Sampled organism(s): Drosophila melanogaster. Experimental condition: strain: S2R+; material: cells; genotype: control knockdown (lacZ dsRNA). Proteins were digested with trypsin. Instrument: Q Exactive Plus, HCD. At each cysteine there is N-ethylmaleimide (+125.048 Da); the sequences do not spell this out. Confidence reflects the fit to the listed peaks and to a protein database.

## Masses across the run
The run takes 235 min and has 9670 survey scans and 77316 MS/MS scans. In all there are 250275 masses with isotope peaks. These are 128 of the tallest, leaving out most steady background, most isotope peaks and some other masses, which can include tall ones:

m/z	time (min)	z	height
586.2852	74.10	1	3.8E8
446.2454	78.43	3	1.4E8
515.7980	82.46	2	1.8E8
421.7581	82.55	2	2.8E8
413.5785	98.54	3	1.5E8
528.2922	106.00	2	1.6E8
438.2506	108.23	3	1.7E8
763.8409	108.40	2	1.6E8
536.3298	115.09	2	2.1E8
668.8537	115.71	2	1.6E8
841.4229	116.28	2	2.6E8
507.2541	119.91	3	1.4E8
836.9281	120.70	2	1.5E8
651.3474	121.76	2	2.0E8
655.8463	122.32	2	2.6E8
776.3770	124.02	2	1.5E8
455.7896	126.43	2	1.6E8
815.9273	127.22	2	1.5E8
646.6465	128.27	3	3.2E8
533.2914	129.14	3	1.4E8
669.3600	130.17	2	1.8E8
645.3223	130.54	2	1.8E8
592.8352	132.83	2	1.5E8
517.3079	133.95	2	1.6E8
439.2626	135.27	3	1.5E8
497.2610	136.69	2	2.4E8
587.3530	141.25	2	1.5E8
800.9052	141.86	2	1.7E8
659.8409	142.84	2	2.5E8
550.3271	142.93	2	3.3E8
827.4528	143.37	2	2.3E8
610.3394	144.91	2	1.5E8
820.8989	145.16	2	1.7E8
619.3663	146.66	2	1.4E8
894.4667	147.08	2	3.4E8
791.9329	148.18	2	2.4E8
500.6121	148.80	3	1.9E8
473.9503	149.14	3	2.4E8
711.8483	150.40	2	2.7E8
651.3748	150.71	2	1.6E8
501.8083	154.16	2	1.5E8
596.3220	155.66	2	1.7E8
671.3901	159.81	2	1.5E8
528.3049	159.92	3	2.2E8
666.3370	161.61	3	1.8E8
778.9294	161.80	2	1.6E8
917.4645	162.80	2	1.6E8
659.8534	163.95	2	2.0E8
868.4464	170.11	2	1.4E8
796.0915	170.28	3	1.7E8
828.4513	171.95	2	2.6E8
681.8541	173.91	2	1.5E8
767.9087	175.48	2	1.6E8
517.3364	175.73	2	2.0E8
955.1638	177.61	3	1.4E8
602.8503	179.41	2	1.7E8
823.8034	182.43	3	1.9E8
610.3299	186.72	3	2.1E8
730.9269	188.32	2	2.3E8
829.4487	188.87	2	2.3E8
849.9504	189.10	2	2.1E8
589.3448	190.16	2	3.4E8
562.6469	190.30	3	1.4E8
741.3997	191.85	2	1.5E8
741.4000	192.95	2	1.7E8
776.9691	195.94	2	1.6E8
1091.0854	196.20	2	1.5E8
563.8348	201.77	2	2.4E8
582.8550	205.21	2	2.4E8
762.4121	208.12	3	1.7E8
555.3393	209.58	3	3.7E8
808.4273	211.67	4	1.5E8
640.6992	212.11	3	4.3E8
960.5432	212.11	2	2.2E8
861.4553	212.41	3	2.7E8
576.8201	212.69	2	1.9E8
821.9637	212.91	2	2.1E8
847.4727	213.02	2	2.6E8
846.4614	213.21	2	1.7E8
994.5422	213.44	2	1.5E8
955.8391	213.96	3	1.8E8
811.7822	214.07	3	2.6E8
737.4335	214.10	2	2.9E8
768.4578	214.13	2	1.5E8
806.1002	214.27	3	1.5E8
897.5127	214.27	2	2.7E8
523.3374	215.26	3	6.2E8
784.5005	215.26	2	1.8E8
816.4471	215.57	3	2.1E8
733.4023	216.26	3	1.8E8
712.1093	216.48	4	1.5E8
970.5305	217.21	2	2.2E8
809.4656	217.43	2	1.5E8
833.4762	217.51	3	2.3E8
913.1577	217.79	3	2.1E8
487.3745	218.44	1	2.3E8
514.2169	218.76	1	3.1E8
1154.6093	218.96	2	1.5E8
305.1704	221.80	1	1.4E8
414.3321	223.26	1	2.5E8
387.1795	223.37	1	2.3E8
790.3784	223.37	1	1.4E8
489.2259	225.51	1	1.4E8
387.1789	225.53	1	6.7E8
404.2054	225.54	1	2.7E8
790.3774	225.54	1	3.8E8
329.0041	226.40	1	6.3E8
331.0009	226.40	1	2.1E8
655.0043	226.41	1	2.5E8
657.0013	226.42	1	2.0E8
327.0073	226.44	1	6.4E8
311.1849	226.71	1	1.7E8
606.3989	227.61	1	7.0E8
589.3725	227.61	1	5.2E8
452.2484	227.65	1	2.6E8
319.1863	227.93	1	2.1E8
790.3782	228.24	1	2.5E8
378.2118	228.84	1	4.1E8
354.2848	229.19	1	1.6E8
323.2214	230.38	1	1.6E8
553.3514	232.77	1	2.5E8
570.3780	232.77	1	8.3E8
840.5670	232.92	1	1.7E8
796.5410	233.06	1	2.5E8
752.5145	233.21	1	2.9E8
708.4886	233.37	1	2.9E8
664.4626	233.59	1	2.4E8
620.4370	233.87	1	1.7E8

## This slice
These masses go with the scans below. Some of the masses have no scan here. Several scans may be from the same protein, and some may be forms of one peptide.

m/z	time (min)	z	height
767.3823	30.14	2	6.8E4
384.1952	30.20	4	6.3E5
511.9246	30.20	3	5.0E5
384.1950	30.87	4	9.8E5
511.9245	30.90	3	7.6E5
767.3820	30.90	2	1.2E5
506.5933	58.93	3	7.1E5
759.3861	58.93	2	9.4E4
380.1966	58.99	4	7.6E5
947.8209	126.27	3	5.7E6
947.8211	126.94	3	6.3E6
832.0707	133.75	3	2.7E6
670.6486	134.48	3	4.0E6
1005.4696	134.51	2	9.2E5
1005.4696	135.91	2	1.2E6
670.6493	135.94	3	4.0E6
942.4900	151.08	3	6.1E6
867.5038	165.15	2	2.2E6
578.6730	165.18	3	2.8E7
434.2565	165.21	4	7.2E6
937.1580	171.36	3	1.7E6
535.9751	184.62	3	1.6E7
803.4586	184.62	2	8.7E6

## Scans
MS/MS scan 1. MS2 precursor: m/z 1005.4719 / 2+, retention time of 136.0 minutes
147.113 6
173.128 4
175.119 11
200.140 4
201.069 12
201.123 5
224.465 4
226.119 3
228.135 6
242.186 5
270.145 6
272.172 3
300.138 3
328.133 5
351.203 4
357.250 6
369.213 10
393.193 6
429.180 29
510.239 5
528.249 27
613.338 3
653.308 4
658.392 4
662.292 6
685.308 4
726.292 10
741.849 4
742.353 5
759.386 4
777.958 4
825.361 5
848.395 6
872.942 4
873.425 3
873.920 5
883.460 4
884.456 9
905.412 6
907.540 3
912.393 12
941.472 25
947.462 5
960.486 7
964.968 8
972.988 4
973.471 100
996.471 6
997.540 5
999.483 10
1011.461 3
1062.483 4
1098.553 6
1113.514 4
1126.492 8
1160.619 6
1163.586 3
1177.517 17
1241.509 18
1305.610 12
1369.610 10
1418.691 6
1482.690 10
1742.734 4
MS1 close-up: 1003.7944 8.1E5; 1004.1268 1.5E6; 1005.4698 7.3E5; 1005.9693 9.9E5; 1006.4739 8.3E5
Best match: SLCVLKDDVSVGM[Oxidation]EAM[Oxidation]R
Assignment confidence: 0.99
From: E3 SUMO-protein ligase RanBP2 (Nup358, A0A0B4K7J2)
Matched peaks:
175.119: y_1
393.193: y_3
726.292: y_6
825.361: y_7
912.393: y_8
1011.461: y_9
1126.492: y_10
1241.509: y_11
1369.610: y_12
685.308: y_12(2+)
1482.690: y_13
741.849: y_13(2+)
905.412: y_15(2+)
201.123: b_2
429.180: b_3
528.249: b_4
884.456: b_7
999.483: b_8
1098.553: b_9
662.292: y_6-CH4SO
848.395: y_8-CH4SO
947.462: y_9-CH4SO
1062.483: y_10-CH4SO
1177.517: y_11-CH4SO
1305.610: y_12-CH4SO
653.308: y_12-CH4SO(2+)
1418.691: y_13-CH4SO
510.239: b_4-H2O
173.128: a_2
973.471: precursor-CH4SO(2+)
996.471: precursor-H2O(2+)
742.353: y_13(2+) 13C

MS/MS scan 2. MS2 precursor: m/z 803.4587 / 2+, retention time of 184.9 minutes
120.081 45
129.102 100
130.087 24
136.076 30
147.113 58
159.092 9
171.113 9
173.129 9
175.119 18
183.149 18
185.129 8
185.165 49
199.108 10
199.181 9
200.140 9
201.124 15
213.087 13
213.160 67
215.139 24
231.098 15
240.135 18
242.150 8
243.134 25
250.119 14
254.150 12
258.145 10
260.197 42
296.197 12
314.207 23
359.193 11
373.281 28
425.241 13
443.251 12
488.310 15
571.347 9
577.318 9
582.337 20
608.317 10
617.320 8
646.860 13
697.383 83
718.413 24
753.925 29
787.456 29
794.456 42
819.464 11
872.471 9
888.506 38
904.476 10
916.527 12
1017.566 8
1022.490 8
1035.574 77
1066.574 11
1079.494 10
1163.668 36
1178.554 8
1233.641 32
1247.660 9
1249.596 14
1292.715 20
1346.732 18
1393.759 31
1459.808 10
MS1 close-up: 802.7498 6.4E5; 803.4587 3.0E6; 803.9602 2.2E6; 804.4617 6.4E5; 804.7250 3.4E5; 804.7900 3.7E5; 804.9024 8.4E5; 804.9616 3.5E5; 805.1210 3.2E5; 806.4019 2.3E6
Best match: VLTEKFTGLEDLLK
Assignment confidence: 0.99
From: E3 SUMO-protein ligase RanBP2 (Nup358, A0A0B4K7J2)
Matched peaks:
147.113: y_1
260.197: y_2
373.281: y_3
488.310: y_4
787.456: y_7
888.506: y_8
1035.574: y_9
1163.668: y_10
582.337: y_10(2+)
1292.715: y_11
646.860: y_11(2+)
1393.759: y_12
697.383: y_12(2+)
753.925: y_13(2+)
213.160: b_2
314.207: b_3
443.251: b_4
571.347: b_5
718.413: b_6
819.464: b_7
1233.641: b_11
617.320: b_11(2+)
1346.732: b_12
1459.808: b_13
129.102: y_1-H2O
130.087: y_1-NH3
1017.566: y_9-H2O
296.197: b_3-H2O
425.241: b_4-H2O
608.317: b_11-H2O(2+)
185.165: a_2
794.456: precursor-H2O(2+)
171.113: int. GL
213.087: int. TE-H2O
215.139: int. LT
231.098: int. TE
240.135: int. EK-H2O
243.134: int. LE
258.145: int. EK
359.193: int. TEK
120.081: imm F

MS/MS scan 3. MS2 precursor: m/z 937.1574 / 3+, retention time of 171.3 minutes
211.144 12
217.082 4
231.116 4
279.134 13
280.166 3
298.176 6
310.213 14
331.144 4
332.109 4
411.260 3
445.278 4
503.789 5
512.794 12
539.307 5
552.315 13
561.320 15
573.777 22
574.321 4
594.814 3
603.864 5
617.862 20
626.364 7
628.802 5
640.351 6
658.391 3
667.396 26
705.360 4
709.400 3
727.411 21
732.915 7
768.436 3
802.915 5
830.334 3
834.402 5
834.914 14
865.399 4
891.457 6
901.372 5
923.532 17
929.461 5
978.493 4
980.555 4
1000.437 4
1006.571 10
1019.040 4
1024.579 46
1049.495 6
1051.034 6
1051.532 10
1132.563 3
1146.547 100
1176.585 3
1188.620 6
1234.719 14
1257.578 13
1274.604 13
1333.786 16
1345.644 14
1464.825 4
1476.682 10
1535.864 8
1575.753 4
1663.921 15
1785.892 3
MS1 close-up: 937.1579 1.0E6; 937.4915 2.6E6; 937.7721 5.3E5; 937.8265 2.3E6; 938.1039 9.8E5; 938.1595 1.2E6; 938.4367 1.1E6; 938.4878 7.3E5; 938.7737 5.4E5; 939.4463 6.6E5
Best match: RQLEVTPVTPIVMAQPSQEMEQAVK
Assignment confidence: 0.99
From: E3 SUMO-protein ligase RanBP2 (Nup358, A0A0B4K7J2)
Matched peaks:
445.278: y_4
574.321: y_5
705.360: y_6
834.402: y_7
1049.495: y_9
1146.547: y_10
573.777: y_10(2+)
1274.604: y_11
1345.644: y_12
1476.682: y_13
1575.753: y_14
1785.892: y_16
626.364: b_5
727.411: b_6
923.532: b_8
1024.579: b_9
512.794: b_9(2+)
561.320: b_10(2+)
1234.719: b_11
617.862: b_11(2+)
1333.786: b_12
667.396: b_12(2+)
1464.825: b_13
732.915: b_13(2+)
1535.864: b_14
768.436: b_14(2+)
1663.921: b_15
1257.578: y_11-NH3
628.802: y_11-H2O(2+)
709.400: b_6-H2O
1006.571: b_9-H2O
503.789: b_9-H2O(2+)
552.315: b_10-H2O(2+)
658.391: b_12-H2O(2+)
211.144: int. PI
231.116: int. VM
280.166: int. VTP-H2O
298.176: int. VTP
310.213: int. PIV
331.144: int. MAQ
411.260: int. VTPI
640.351: int. PIVMAQ

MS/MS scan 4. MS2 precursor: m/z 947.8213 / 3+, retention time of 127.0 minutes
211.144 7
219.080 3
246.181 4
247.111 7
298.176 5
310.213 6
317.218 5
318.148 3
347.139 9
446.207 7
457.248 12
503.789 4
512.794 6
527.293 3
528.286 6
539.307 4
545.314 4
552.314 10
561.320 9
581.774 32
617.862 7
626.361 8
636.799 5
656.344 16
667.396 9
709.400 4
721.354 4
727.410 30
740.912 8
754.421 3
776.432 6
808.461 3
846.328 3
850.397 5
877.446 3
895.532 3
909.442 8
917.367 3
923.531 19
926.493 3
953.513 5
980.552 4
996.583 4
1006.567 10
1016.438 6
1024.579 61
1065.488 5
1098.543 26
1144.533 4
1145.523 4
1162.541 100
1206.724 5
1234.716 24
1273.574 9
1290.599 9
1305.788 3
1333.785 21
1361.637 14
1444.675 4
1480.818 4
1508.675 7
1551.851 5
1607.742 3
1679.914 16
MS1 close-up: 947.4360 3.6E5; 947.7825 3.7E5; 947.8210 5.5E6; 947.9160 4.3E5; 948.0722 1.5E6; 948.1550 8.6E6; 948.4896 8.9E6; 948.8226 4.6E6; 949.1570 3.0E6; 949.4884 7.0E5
Compared with scan 3, the neutral mass is about 31.99 Da heavier. Recurring here: scan 3's b_8, b_9, b_9(2+), b_10(2+), b_11, b_11(2+), b_12 and b_12(2+). Moved by the same mass: scan 3's y_13 to 1508.675, y_14 to 1607.742.
Best match: RQLEVTPVTPIVM[Oxidation]AQPSQEM[Oxidation]EQAVK
Assignment confidence: 0.99
From: E3 SUMO-protein ligase RanBP2 (Nup358, A0A0B4K7J2)
Matched peaks:
246.181: y_2
317.218: y_3
721.354: y_6
850.397: y_7
1065.488: y_9
1162.541: y_10
581.774: y_10(2+)
1290.599: y_11
1361.637: y_12
1508.675: y_13
1607.742: y_14
909.442: y_16(2+)
527.293: b_4
626.361: b_5
727.410: b_6
923.531: b_8
1024.579: b_9
512.794: b_9(2+)
561.320: b_10(2+)
1234.716: b_11
617.862: b_11(2+)
1333.785: b_12
667.396: b_12(2+)
1480.818: b_13
740.912: b_13(2+)
1551.851: b_14
776.432: b_14(2+)
1679.914: b_15
1098.543: y_10-CH4SO
1144.533: y_10-H2O
1145.523: y_10-NH3
1273.574: y_11-NH3
636.799: y_11-H2O(2+)
1444.675: y_13-CH4SO
877.446: y_16-CH4SO(2+)
709.400: b_6-H2O
1006.567: b_9-H2O
503.789: b_9-H2O(2+)
552.314: b_10-H2O(2+)
895.532: a_8
996.583: a_9
1206.724: a_11
1305.788: a_12
926.493: precursor-CH4SO(3+)
211.144: int. PI
219.080: int. M[Oxidation]A
247.111: int. VM[Oxidation]
298.176: int. VTP
310.213: int. PIV
318.148: int. VM[Oxidation]A
347.139: int. M[Oxidation]AQ
446.207: int. VM[Oxidation]AQ
457.248: int. PIVM[Oxidation]
528.286: int. PIVM[Oxidation]A
656.344: int. PIVM[Oxidation]AQ

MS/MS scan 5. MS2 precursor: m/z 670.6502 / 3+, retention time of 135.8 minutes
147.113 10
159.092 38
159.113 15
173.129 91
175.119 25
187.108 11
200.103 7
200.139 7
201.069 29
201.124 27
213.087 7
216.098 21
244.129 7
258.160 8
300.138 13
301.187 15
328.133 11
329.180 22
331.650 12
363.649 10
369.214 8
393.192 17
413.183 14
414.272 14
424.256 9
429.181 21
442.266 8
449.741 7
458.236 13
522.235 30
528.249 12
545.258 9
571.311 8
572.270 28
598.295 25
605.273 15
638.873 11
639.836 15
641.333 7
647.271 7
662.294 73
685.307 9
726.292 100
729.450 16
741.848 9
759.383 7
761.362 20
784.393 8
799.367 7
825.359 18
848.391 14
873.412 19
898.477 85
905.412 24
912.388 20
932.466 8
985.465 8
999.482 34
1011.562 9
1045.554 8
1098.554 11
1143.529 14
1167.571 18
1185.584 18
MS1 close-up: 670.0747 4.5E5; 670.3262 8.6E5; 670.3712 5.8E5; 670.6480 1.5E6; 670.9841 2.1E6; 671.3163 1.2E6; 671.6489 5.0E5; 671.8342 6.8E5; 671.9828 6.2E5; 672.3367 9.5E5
The same neutral mass as scan 1, in a different charge state and at about the same time. The peaks in common include that scan's y_1, y_3, y_6, y_7, y_8, y_12(2+), y_13(2+) and y_15(2+).
Best match: SLCVLKDDVSVGM[Oxidation]EAM[Oxidation]R
Assignment confidence: 0.99
From: E3 SUMO-protein ligase RanBP2 (Nup358, A0A0B4K7J2)
Matched peaks:
175.119: y_1
393.192: y_3
522.235: y_4
726.292: y_6
363.649: y_6(2+)
825.359: y_7
413.183: y_7(2+)
912.388: y_8
685.307: y_12(2+)
741.848: y_13(2+)
905.412: y_15(2+)
201.124: b_2
429.181: b_3
528.249: b_4
641.333: b_5
999.482: b_8
1098.554: b_9
1185.584: b_10
458.236: y_4-CH4SO
605.273: y_5-CH4SO
662.294: y_6-CH4SO
331.650: y_6-CH4SO(2+)
761.362: y_7-CH4SO
848.391: y_8-CH4SO
873.412: y_15-CH4SO(2+)
1167.571: b_10-H2O
173.129: a_2
159.113: int. VS-CO
187.108: int. VS
244.129: int. KD
300.138: int. CV-CO
328.133: int. CV

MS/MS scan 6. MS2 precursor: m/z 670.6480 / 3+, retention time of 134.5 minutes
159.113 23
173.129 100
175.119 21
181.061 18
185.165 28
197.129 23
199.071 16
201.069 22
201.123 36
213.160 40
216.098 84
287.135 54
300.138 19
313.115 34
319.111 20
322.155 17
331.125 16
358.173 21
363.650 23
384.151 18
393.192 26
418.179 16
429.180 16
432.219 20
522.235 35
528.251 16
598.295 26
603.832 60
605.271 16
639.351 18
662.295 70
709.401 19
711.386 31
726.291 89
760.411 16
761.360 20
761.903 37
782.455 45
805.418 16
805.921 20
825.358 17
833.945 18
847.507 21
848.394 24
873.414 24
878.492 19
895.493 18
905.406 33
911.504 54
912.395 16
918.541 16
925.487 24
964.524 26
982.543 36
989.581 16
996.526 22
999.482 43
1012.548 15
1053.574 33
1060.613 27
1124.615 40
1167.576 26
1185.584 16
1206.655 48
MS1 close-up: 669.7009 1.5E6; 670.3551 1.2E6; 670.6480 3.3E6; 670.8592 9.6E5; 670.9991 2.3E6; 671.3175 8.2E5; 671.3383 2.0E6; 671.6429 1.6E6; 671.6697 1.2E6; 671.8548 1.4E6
The same precursor as scan 5. The peaks in common include scan 5's y_1, y_3, y_4, y_6, y_6(2+), y_7, y_8 and y_15(2+).
Best match: SLCVLKDDVSVGM[Oxidation]EAM[Oxidation]R
Assignment confidence: 0.99
From: E3 SUMO-protein ligase RanBP2 (Nup358, A0A0B4K7J2)
Matched peaks:
175.119: y_1
322.155: y_2
393.192: y_3
522.235: y_4
726.291: y_6
363.650: y_6(2+)
825.358: y_7
912.395: y_8
905.406: y_15(2+)
201.123: b_2
429.180: b_3
528.251: b_4
999.482: b_8
1185.584: b_10
605.271: y_5-CH4SO
662.295: y_6-CH4SO
761.360: y_7-CH4SO
848.394: y_8-CH4SO
873.414: y_15-CH4SO(2+)
1167.576: b_10-H2O
173.129: a_2

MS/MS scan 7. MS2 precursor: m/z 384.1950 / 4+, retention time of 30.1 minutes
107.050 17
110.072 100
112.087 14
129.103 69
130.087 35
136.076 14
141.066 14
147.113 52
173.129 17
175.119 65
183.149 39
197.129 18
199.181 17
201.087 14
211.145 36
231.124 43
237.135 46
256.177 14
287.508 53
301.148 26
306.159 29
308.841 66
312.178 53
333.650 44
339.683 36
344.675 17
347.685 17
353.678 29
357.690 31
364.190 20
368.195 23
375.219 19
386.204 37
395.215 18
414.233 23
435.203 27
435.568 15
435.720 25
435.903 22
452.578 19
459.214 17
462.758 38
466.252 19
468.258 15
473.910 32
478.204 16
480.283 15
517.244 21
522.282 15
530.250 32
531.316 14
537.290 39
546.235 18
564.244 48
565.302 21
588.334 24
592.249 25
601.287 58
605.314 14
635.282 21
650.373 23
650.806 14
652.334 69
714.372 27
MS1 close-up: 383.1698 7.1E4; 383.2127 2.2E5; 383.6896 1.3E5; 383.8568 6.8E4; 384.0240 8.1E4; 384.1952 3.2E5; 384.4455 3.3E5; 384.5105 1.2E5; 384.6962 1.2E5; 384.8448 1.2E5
Best match: NDDKHPLIAAM[Oxidation]HR
Assignment confidence: 0.99
From: E3 SUMO-protein ligase RanBP2 (Nup358, A0A0B4K7J2)
Matched peaks:
175.119: y_1
312.178: y_2
459.214: y_3
530.250: y_4
601.287: y_5
301.148: y_5(2+)
714.372: y_6
357.690: y_6(2+)
414.233: y_7(2+)
462.758: y_8(2+)
308.841: y_8(3+)
435.568: y_11(3+)
473.910: y_12(3+)
395.215: y_3-CH4SO
466.252: y_4-CH4SO
537.290: y_5-CH4SO
650.373: y_6-CH4SO
592.249: b_5-H2O
368.195: precursor-CH4SO(4+)
110.072: imm H
112.087: imm R-NH3
435.903: y_11(3+) 13C

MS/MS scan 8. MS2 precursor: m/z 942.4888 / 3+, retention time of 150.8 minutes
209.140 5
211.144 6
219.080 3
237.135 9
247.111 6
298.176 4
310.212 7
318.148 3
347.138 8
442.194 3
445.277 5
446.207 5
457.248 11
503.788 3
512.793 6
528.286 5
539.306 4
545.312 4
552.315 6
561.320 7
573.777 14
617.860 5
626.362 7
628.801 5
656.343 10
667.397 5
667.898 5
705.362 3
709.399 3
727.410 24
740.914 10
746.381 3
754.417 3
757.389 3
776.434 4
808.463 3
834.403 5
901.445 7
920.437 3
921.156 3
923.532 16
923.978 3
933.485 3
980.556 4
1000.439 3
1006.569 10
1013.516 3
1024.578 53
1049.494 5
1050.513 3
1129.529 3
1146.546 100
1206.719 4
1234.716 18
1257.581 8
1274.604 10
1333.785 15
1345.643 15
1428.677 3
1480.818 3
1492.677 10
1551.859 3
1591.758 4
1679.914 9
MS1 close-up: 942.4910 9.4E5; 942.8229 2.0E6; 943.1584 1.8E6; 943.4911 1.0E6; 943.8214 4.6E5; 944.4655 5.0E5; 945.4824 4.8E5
Compared with scan 4, the neutral mass is about 16.00 Da lighter. The peaks in common include that scan's b_11(2+), b_12, b_12(2+), b_13, b_13(2+), b_14, b_14(2+) and b_15. Shifted by that mass, divided by the ion's charge: that scan's y_6 to 705.362, y_7 to 834.403, y_9 to 1049.494, y_10 to 1146.546, y_10(2+) to 573.777.
Best match: RQLEVTPVTPIVM[Oxidation]AQPSQEMEQAVK
Assignment confidence: 0.99
From: E3 SUMO-protein ligase RanBP2 (Nup358, A0A0B4K7J2)
Matched peaks:
445.277: y_4
705.362: y_6
834.403: y_7
1049.494: y_9
1146.546: y_10
573.777: y_10(2+)
1274.604: y_11
1345.643: y_12
1492.677: y_13
1591.758: y_14
901.445: y_16(2+)
626.362: b_5
727.410: b_6
923.532: b_8
1024.578: b_9
512.793: b_9(2+)
561.320: b_10(2+)
1234.716: b_11
617.860: b_11(2+)
1333.785: b_12
667.397: b_12(2+)
1480.818: b_13
740.914: b_13(2+)
1551.859: b_14
776.434: b_14(2+)
1679.914: b_15
1129.529: y_10-NH3
1257.581: y_11-NH3
628.801: y_11-H2O(2+)
1428.677: y_13-CH4SO
709.399: b_6-H2O
1006.569: b_9-H2O
503.788: b_9-H2O(2+)
552.315: b_10-H2O(2+)
1206.719: a_11
921.156: precursor-CH4SO(3+)
211.144: int. PI
219.080: int. M[Oxidation]A
247.111: int. VM[Oxidation]
298.176: int. VTP
310.212: int. PIV
318.148: int. VM[Oxidation]A
347.138: int. M[Oxidation]AQ
442.194: int. PSQE
446.207: int. VM[Oxidation]AQ
457.248: int. PIVM[Oxidation]
528.286: int. PIVM[Oxidation]A
656.343: int. PIVM[Oxidation]AQ
667.898: b_12(2+) 13C

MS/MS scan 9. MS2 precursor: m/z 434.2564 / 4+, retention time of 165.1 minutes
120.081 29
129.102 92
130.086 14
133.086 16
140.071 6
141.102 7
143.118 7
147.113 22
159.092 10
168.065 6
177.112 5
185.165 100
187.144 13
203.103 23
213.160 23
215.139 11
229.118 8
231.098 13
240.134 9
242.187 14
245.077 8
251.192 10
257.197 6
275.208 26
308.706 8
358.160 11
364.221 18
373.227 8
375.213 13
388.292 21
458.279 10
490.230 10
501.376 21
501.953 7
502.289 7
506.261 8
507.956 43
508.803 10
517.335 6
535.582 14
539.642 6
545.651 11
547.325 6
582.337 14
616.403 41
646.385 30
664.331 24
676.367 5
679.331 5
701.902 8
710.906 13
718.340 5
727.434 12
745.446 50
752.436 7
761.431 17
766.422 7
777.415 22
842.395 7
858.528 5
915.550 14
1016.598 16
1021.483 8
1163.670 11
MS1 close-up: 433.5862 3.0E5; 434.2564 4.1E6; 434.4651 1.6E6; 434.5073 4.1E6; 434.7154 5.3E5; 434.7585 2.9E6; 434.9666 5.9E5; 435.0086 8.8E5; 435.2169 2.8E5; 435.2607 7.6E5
Against scan 2, this peptide measures about 128.09 Da heavier. Shared peaks include that scan's b_2 and y_1. Moved by the same mass: scan 2's y_2 to 388.292 (y_3 here), y_3 to 501.376 (y_4 here), y_4 to 616.403 (y_5 here), y_7 to 915.550 (y_8 here), y_8 to 1016.598 (y_9 here).
Best match: VLTEKFTGLEDLLKK
Assignment confidence: 0.99
From: E3 SUMO-protein ligase RanBP2 (Nup358, A0A0B4K7J2)
Matched peaks:
147.113: y_1
275.208: y_2
388.292: y_3
501.376: y_4
251.192: y_4(2+)
616.403: y_5
308.706: y_5(2+)
745.446: y_6
373.227: y_6(2+)
858.528: y_7
915.550: y_8
458.279: y_8(2+)
1016.598: y_9
508.803: y_9(2+)
1163.670: y_10
582.337: y_10(2+)
646.385: y_11(2+)
710.906: y_12(2+)
761.431: y_13(2+)
507.956: y_13(3+)
545.651: y_14(3+)
213.160: b_2
129.102: y_1-H2O
130.086: y_1-NH3
257.197: y_2-H2O
727.434: y_6-H2O
364.221: y_6-H2O(2+)
701.902: y_12-H2O(2+)
185.165: a_2
187.144: int. LT-CO
203.103: int. TE-CO
215.139: int. LT
229.118: int. DL
231.098: int. TE
242.187: int. LK
245.077: int. ED
358.160: int. LED
506.261: int. TEKF
120.081: imm F

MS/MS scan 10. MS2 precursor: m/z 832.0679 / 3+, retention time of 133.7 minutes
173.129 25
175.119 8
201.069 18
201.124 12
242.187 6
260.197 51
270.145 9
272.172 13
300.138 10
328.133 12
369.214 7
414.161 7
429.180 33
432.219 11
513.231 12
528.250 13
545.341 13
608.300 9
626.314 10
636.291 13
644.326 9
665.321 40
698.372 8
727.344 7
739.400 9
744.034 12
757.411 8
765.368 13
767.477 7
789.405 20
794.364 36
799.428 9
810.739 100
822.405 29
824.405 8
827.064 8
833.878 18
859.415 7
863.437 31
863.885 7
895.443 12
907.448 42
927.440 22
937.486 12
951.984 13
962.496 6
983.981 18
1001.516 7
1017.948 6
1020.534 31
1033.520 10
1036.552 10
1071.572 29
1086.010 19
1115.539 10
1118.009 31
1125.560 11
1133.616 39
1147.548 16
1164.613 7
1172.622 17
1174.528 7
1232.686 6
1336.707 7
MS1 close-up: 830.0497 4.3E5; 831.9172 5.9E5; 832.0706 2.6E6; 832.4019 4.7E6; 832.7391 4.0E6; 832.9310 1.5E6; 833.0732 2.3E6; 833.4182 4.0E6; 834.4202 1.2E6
Relative to scan 1, this peptide measures about 484.25 Da heavier. Shared peaks include that scan's b_2, b_3 and b_4. Moved by the same mass, divided by the ion's charge: that scan's y_12(2+) to 927.440 (y_16(2+) here), y_13(2+) to 983.981 (y_17(2+) here), y_15(2+) to 1147.548 (y_19(2+) here).
Best match: SLCVLKDDVSVGM[Oxidation]EAM[Oxidation]RQDIK
Assignment confidence: 0.90
From: E3 SUMO-protein ligase RanBP2 (Nup358, A0A0B4K7J2)
Matched peaks:
260.197: y_2
927.440: y_16(2+)
983.981: y_17(2+)
1033.520: y_18(2+)
1147.548: y_19(2+)
765.368: y_19(3+)
201.124: b_2
429.180: b_3
528.250: b_4
1118.009: b_19(2+)
242.187: y_2-H2O
895.443: y_16-CH4SO(2+)
951.984: y_17-CH4SO(2+)
1001.516: y_18-CH4SO(2+)
173.129: a_2
810.739: precursor-CH4SO(3+)

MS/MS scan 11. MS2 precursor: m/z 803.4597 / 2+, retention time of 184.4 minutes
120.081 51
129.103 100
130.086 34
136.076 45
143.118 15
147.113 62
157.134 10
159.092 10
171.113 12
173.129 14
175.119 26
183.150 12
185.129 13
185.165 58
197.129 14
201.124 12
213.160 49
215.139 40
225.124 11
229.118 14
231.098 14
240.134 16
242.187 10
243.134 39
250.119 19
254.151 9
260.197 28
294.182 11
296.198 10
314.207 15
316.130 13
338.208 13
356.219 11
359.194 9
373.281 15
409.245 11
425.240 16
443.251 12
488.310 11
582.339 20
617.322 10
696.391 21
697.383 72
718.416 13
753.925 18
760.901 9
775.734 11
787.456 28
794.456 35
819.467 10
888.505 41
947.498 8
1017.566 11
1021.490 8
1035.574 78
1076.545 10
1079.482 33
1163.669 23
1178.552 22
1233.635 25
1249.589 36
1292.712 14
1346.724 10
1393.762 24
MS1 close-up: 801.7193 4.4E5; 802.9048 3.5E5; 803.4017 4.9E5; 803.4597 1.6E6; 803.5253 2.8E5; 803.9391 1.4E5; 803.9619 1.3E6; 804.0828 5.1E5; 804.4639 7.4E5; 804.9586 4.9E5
Same precursor as scan 2 and at about the same time. Shared peaks include scan 2's y_8, y_9, y_10, y_10(2+), y_11, y_12, y_12(2+) and y_13(2+).
Best match: VLTEKFTGLEDLLK
Assignment confidence: 0.99
From: E3 SUMO-protein ligase RanBP2 (Nup358, A0A0B4K7J2)
Matched peaks:
147.113: y_1
260.197: y_2
373.281: y_3
488.310: y_4
787.456: y_7
888.505: y_8
1035.574: y_9
1163.669: y_10
582.339: y_10(2+)
1292.712: y_11
1393.762: y_12
697.383: y_12(2+)
753.925: y_13(2+)
213.160: b_2
314.207: b_3
443.251: b_4
718.416: b_6
819.467: b_7
1233.635: b_11
617.322: b_11(2+)
1346.724: b_12
129.103: y_1-H2O
130.086: y_1-NH3
242.187: y_2-H2O
1017.566: y_9-H2O
296.198: b_3-H2O
425.240: b_4-H2O
185.165: a_2
794.456: precursor-H2O(2+)
143.118: int. GL-CO
171.113: int. GL
197.129: int. LT-H2O
201.124: int. DL-CO
215.139: int. LT
229.118: int. DL
231.098: int. TE
359.194: int. TEK
120.081: imm F
Probably co-isolated: ELIAVCNENSLFK (2+, m/z 802.90): b_2 243.134, y_2 294.182, b_3 356.219, y_8 1079.482, y_9 1178.552, y_10 1249.589

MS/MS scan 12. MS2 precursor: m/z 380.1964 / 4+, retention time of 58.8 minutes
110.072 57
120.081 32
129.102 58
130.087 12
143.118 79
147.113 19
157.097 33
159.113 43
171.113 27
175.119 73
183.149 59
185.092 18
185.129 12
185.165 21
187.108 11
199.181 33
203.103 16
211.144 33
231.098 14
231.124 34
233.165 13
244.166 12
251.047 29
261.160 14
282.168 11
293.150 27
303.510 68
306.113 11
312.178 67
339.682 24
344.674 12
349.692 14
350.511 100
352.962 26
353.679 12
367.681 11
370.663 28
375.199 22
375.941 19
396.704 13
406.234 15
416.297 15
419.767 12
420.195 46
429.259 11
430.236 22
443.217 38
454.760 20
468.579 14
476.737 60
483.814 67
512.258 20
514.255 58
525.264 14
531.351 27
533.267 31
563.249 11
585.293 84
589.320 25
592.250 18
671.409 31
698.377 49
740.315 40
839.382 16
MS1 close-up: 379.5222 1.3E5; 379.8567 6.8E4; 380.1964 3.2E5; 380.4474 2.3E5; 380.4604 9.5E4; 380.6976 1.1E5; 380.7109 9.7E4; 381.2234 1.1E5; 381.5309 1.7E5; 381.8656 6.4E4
Relative to scan 7, this peptide measures about 15.99 Da lighter. The peaks in common include that scan's y_1 and y_2. Shifted by that mass, divided by the ion's charge: scan 7's y_3 to 443.217, y_4 to 514.255, y_5 to 585.293, y_5(2+) to 293.150, y_6 to 698.377.
Best match: NDDKHPLIAAMHR
Assignment confidence: 0.99
From: E3 SUMO-protein ligase RanBP2 (Nup358, A0A0B4K7J2)
Matched peaks:
175.119: y_1
312.178: y_2
443.217: y_3
514.255: y_4
585.293: y_5
293.150: y_5(2+)
698.377: y_6
349.692: y_6(2+)
406.234: y_7(2+)
454.760: y_8(2+)
303.510: y_8(3+)
430.236: y_11(3+)
468.579: y_12(3+)
592.250: b_5-H2O
375.941: precursor-NH3(4+)
110.072: imm H

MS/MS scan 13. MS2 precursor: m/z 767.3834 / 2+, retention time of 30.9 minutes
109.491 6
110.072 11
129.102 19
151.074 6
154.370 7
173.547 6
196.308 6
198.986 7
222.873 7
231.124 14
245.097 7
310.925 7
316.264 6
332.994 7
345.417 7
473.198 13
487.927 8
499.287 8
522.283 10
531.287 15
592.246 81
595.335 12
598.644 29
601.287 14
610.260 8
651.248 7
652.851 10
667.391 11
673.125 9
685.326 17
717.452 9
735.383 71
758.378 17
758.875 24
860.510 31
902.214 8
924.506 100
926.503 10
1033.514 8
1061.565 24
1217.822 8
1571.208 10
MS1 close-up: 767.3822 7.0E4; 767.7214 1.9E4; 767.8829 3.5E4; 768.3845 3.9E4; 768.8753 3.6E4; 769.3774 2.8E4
Best match: NDDKHPLIAAM[Oxidation]HR
Assignment confidence: 0.90
From: E3 SUMO-protein ligase RanBP2 (Nup358, A0A0B4K7J2)
Matched peaks:
601.287: y_5
924.506: y_8
1061.565: y_9
531.287: y_9(2+)
595.335: y_10(2+)
652.851: y_11(2+)
473.198: b_4
610.260: b_5
860.510: y_8-CH4SO
499.287: y_9-CH4SO(2+)
592.246: b_5-H2O
735.383: precursor-CH4SO(2+)
758.378: precursor-H2O(2+)
758.875: precursor-NH3(2+)
110.072: imm H

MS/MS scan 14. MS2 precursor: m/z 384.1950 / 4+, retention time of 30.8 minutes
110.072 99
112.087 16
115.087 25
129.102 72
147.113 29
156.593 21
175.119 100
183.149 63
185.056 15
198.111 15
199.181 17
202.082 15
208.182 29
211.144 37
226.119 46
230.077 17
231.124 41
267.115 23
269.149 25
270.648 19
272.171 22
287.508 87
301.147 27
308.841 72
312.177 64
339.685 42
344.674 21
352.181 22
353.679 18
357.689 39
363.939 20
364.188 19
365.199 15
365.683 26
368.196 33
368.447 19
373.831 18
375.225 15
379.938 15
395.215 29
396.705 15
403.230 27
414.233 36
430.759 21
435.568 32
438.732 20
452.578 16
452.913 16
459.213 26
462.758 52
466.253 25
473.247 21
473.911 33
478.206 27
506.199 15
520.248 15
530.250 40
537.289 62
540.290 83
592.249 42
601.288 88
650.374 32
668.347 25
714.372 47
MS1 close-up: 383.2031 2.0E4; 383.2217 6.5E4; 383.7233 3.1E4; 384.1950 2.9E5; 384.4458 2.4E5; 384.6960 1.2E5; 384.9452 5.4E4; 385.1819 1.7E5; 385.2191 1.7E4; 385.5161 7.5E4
The same precursor as scan 7. The peaks in common include scan 7's y_5(2+), y_6, y_6(2+), y_7(2+), y_8(2+), y_8(3+), y_11(3+) and y_12(3+).
Best match: NDDKHPLIAAM[Oxidation]HR
Assignment confidence: 0.99
From: E3 SUMO-protein ligase RanBP2 (Nup358, A0A0B4K7J2)
Matched peaks:
175.119: y_1
312.177: y_2
156.593: y_2(2+)
459.213: y_3
530.250: y_4
601.288: y_5
301.147: y_5(2+)
714.372: y_6
357.689: y_6(2+)
414.233: y_7(2+)
462.758: y_8(2+)
308.841: y_8(3+)
435.568: y_11(3+)
473.911: y_12(3+)
230.077: b_2
395.215: y_3-CH4SO
466.253: y_4-CH4SO
537.289: y_5-CH4SO
269.149: y_5-CH4SO(2+)
650.374: y_6-CH4SO
430.759: y_8-CH4SO(2+)
592.249: b_5-H2O
202.082: a_2
368.196: precursor-CH4SO(4+)
379.938: precursor-NH3(4+)
110.072: imm H
112.087: imm R-NH3
368.447: precursor-CH4SO(4+) 13C

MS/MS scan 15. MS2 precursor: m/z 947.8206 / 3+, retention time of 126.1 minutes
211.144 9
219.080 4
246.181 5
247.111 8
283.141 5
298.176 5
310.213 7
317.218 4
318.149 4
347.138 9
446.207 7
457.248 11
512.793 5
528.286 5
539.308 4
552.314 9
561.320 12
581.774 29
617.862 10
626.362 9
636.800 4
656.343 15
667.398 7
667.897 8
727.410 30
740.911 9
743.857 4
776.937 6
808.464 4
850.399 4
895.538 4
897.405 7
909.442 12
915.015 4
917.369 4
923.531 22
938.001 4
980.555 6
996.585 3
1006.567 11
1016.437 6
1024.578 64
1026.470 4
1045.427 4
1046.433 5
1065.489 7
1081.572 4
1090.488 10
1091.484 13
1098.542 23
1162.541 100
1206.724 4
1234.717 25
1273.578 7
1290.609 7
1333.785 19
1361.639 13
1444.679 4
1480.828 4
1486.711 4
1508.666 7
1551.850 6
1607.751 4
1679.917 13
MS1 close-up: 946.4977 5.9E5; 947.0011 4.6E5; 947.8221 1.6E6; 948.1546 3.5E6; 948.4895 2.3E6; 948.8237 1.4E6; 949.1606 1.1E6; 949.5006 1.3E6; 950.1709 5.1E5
The same precursor as scan 4. Recurring here: that scan's y_9, y_10, y_10(2+), y_11, y_12, y_13, y_14 and y_16(2+).
Best match: RQLEVTPVTPIVM[Oxidation]AQPSQEM[Oxidation]EQAVK
Assignment confidence: 0.99
From: E3 SUMO-protein ligase RanBP2 (Nup358, A0A0B4K7J2)
Matched peaks:
246.181: y_2
317.218: y_3
850.399: y_7
1065.489: y_9
1162.541: y_10
581.774: y_10(2+)
1290.609: y_11
1361.639: y_12
1508.666: y_13
1607.751: y_14
909.442: y_16(2+)
626.362: b_5
727.410: b_6
923.531: b_8
1024.578: b_9
512.793: b_9(2+)
561.320: b_10(2+)
1234.717: b_11
617.862: b_11(2+)
1333.785: b_12
667.398: b_12(2+)
1480.828: b_13
740.911: b_13(2+)
1551.850: b_14
1679.917: b_15
1098.542: y_10-CH4SO
1273.578: y_11-NH3
636.800: y_11-H2O(2+)
1444.679: y_13-CH4SO
1006.567: b_9-H2O
552.314: b_10-H2O(2+)
895.538: a_8
996.585: a_9
1206.724: a_11
211.144: int. PI
219.080: int. M[Oxidation]A
247.111: int. VM[Oxidation]
298.176: int. VTP
310.213: int. PIV
318.149: int. VM[Oxidation]A
347.138: int. M[Oxidation]AQ
446.207: int. VM[Oxidation]AQ
457.248: int. PIVM[Oxidation]
528.286: int. PIVM[Oxidation]A
656.343: int. PIVM[Oxidation]AQ
667.897: b_12(2+) 13C

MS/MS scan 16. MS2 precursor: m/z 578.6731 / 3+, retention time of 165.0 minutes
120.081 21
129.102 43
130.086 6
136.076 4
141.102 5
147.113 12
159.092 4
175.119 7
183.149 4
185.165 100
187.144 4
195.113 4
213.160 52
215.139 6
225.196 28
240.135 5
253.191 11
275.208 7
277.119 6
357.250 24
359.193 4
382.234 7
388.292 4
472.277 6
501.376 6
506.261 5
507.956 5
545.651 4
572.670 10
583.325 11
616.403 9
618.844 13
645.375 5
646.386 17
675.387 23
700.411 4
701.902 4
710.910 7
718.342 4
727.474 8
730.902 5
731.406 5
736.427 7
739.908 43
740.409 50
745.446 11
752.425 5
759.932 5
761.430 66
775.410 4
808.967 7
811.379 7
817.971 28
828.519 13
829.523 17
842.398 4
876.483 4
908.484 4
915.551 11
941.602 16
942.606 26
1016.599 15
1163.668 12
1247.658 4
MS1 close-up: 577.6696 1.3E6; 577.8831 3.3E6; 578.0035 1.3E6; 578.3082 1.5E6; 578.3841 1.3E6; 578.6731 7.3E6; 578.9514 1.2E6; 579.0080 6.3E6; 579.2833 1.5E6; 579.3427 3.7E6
Same neutral mass as scan 9, at another charge and at about the same time. The peaks in common include that scan's y_8, y_9, y_10, y_11(2+), y_12(2+), y_13(2+), y_13(3+) and y_14(3+).
Best match: VLTEKFTGLEDLLKK
Assignment confidence: 0.99
From: E3 SUMO-protein ligase RanBP2 (Nup358, A0A0B4K7J2)
Matched peaks:
147.113: y_1
275.208: y_2
388.292: y_3
501.376: y_4
616.403: y_5
745.446: y_6
915.551: y_8
1016.599: y_9
1163.668: y_10
646.386: y_11(2+)
710.910: y_12(2+)
761.430: y_13(2+)
507.956: y_13(3+)
817.971: y_14(2+)
545.651: y_14(3+)
213.160: b_2
876.483: b_8
129.102: y_1-H2O
130.086: y_1-NH3
701.902: y_12-H2O(2+)
752.425: y_13-H2O(2+)
808.967: y_14-H2O(2+)
185.165: a_2
572.670: precursor-H2O(3+)
187.144: int. LT-CO
215.139: int. LT
359.193: int. TEK
472.277: int. LTEK
506.261: int. TEKF
120.081: imm F

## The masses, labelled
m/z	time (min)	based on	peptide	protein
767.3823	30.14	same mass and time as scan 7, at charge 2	NDDKHPLIAAM[Oxidation]HR	Nup358
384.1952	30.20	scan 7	NDDKHPLIAAM[Oxidation]HR	Nup358
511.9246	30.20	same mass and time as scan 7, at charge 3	NDDKHPLIAAM[Oxidation]HR	Nup358
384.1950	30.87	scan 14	NDDKHPLIAAM[Oxidation]HR	Nup358
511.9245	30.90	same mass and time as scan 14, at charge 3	NDDKHPLIAAM[Oxidation]HR	Nup358
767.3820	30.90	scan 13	NDDKHPLIAAM[Oxidation]HR	Nup358
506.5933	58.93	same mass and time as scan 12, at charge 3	NDDKHPLIAAMHR	Nup358
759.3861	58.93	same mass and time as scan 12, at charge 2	NDDKHPLIAAMHR	Nup358
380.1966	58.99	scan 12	NDDKHPLIAAMHR	Nup358
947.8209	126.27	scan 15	RQLEVTPVTPIVM[Oxidation]AQPSQEM[Oxidation]EQAVK	Nup358
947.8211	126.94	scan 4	RQLEVTPVTPIVM[Oxidation]AQPSQEM[Oxidation]EQAVK	Nup358
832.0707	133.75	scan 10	SLCVLKDDVSVGM[Oxidation]EAM[Oxidation]RQDIK	Nup358
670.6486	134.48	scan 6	SLCVLKDDVSVGM[Oxidation]EAM[Oxidation]R	Nup358
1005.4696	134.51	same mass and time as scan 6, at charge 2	SLCVLKDDVSVGM[Oxidation]EAM[Oxidation]R	Nup358
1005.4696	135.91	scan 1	SLCVLKDDVSVGM[Oxidation]EAM[Oxidation]R	Nup358
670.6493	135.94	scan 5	SLCVLKDDVSVGM[Oxidation]EAM[Oxidation]R	Nup358
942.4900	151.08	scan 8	RQLEVTPVTPIVM[Oxidation]AQPSQEMEQAVK	Nup358
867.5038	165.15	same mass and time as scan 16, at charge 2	VLTEKFTGLEDLLKK	Nup358
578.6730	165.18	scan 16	VLTEKFTGLEDLLKK	Nup358
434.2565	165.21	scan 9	VLTEKFTGLEDLLKK	Nup358
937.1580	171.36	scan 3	RQLEVTPVTPIVMAQPSQEMEQAVK	Nup358
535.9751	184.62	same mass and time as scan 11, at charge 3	VLTEKFTGLEDLLK	Nup358
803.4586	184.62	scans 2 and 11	VLTEKFTGLEDLLK	Nup358

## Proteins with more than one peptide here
- Scans 1, 2, 3, 4, 5, 6, 7, 8, 9, 10, 11, 12, 13, 14, 15 and 16: 6 peptides of E3 SUMO-protein ligase RanBP2 (Nup358, A0A0B4K7J2). These scans cover residues 782-794, 840-864 and 869-904 of its 2718 residues.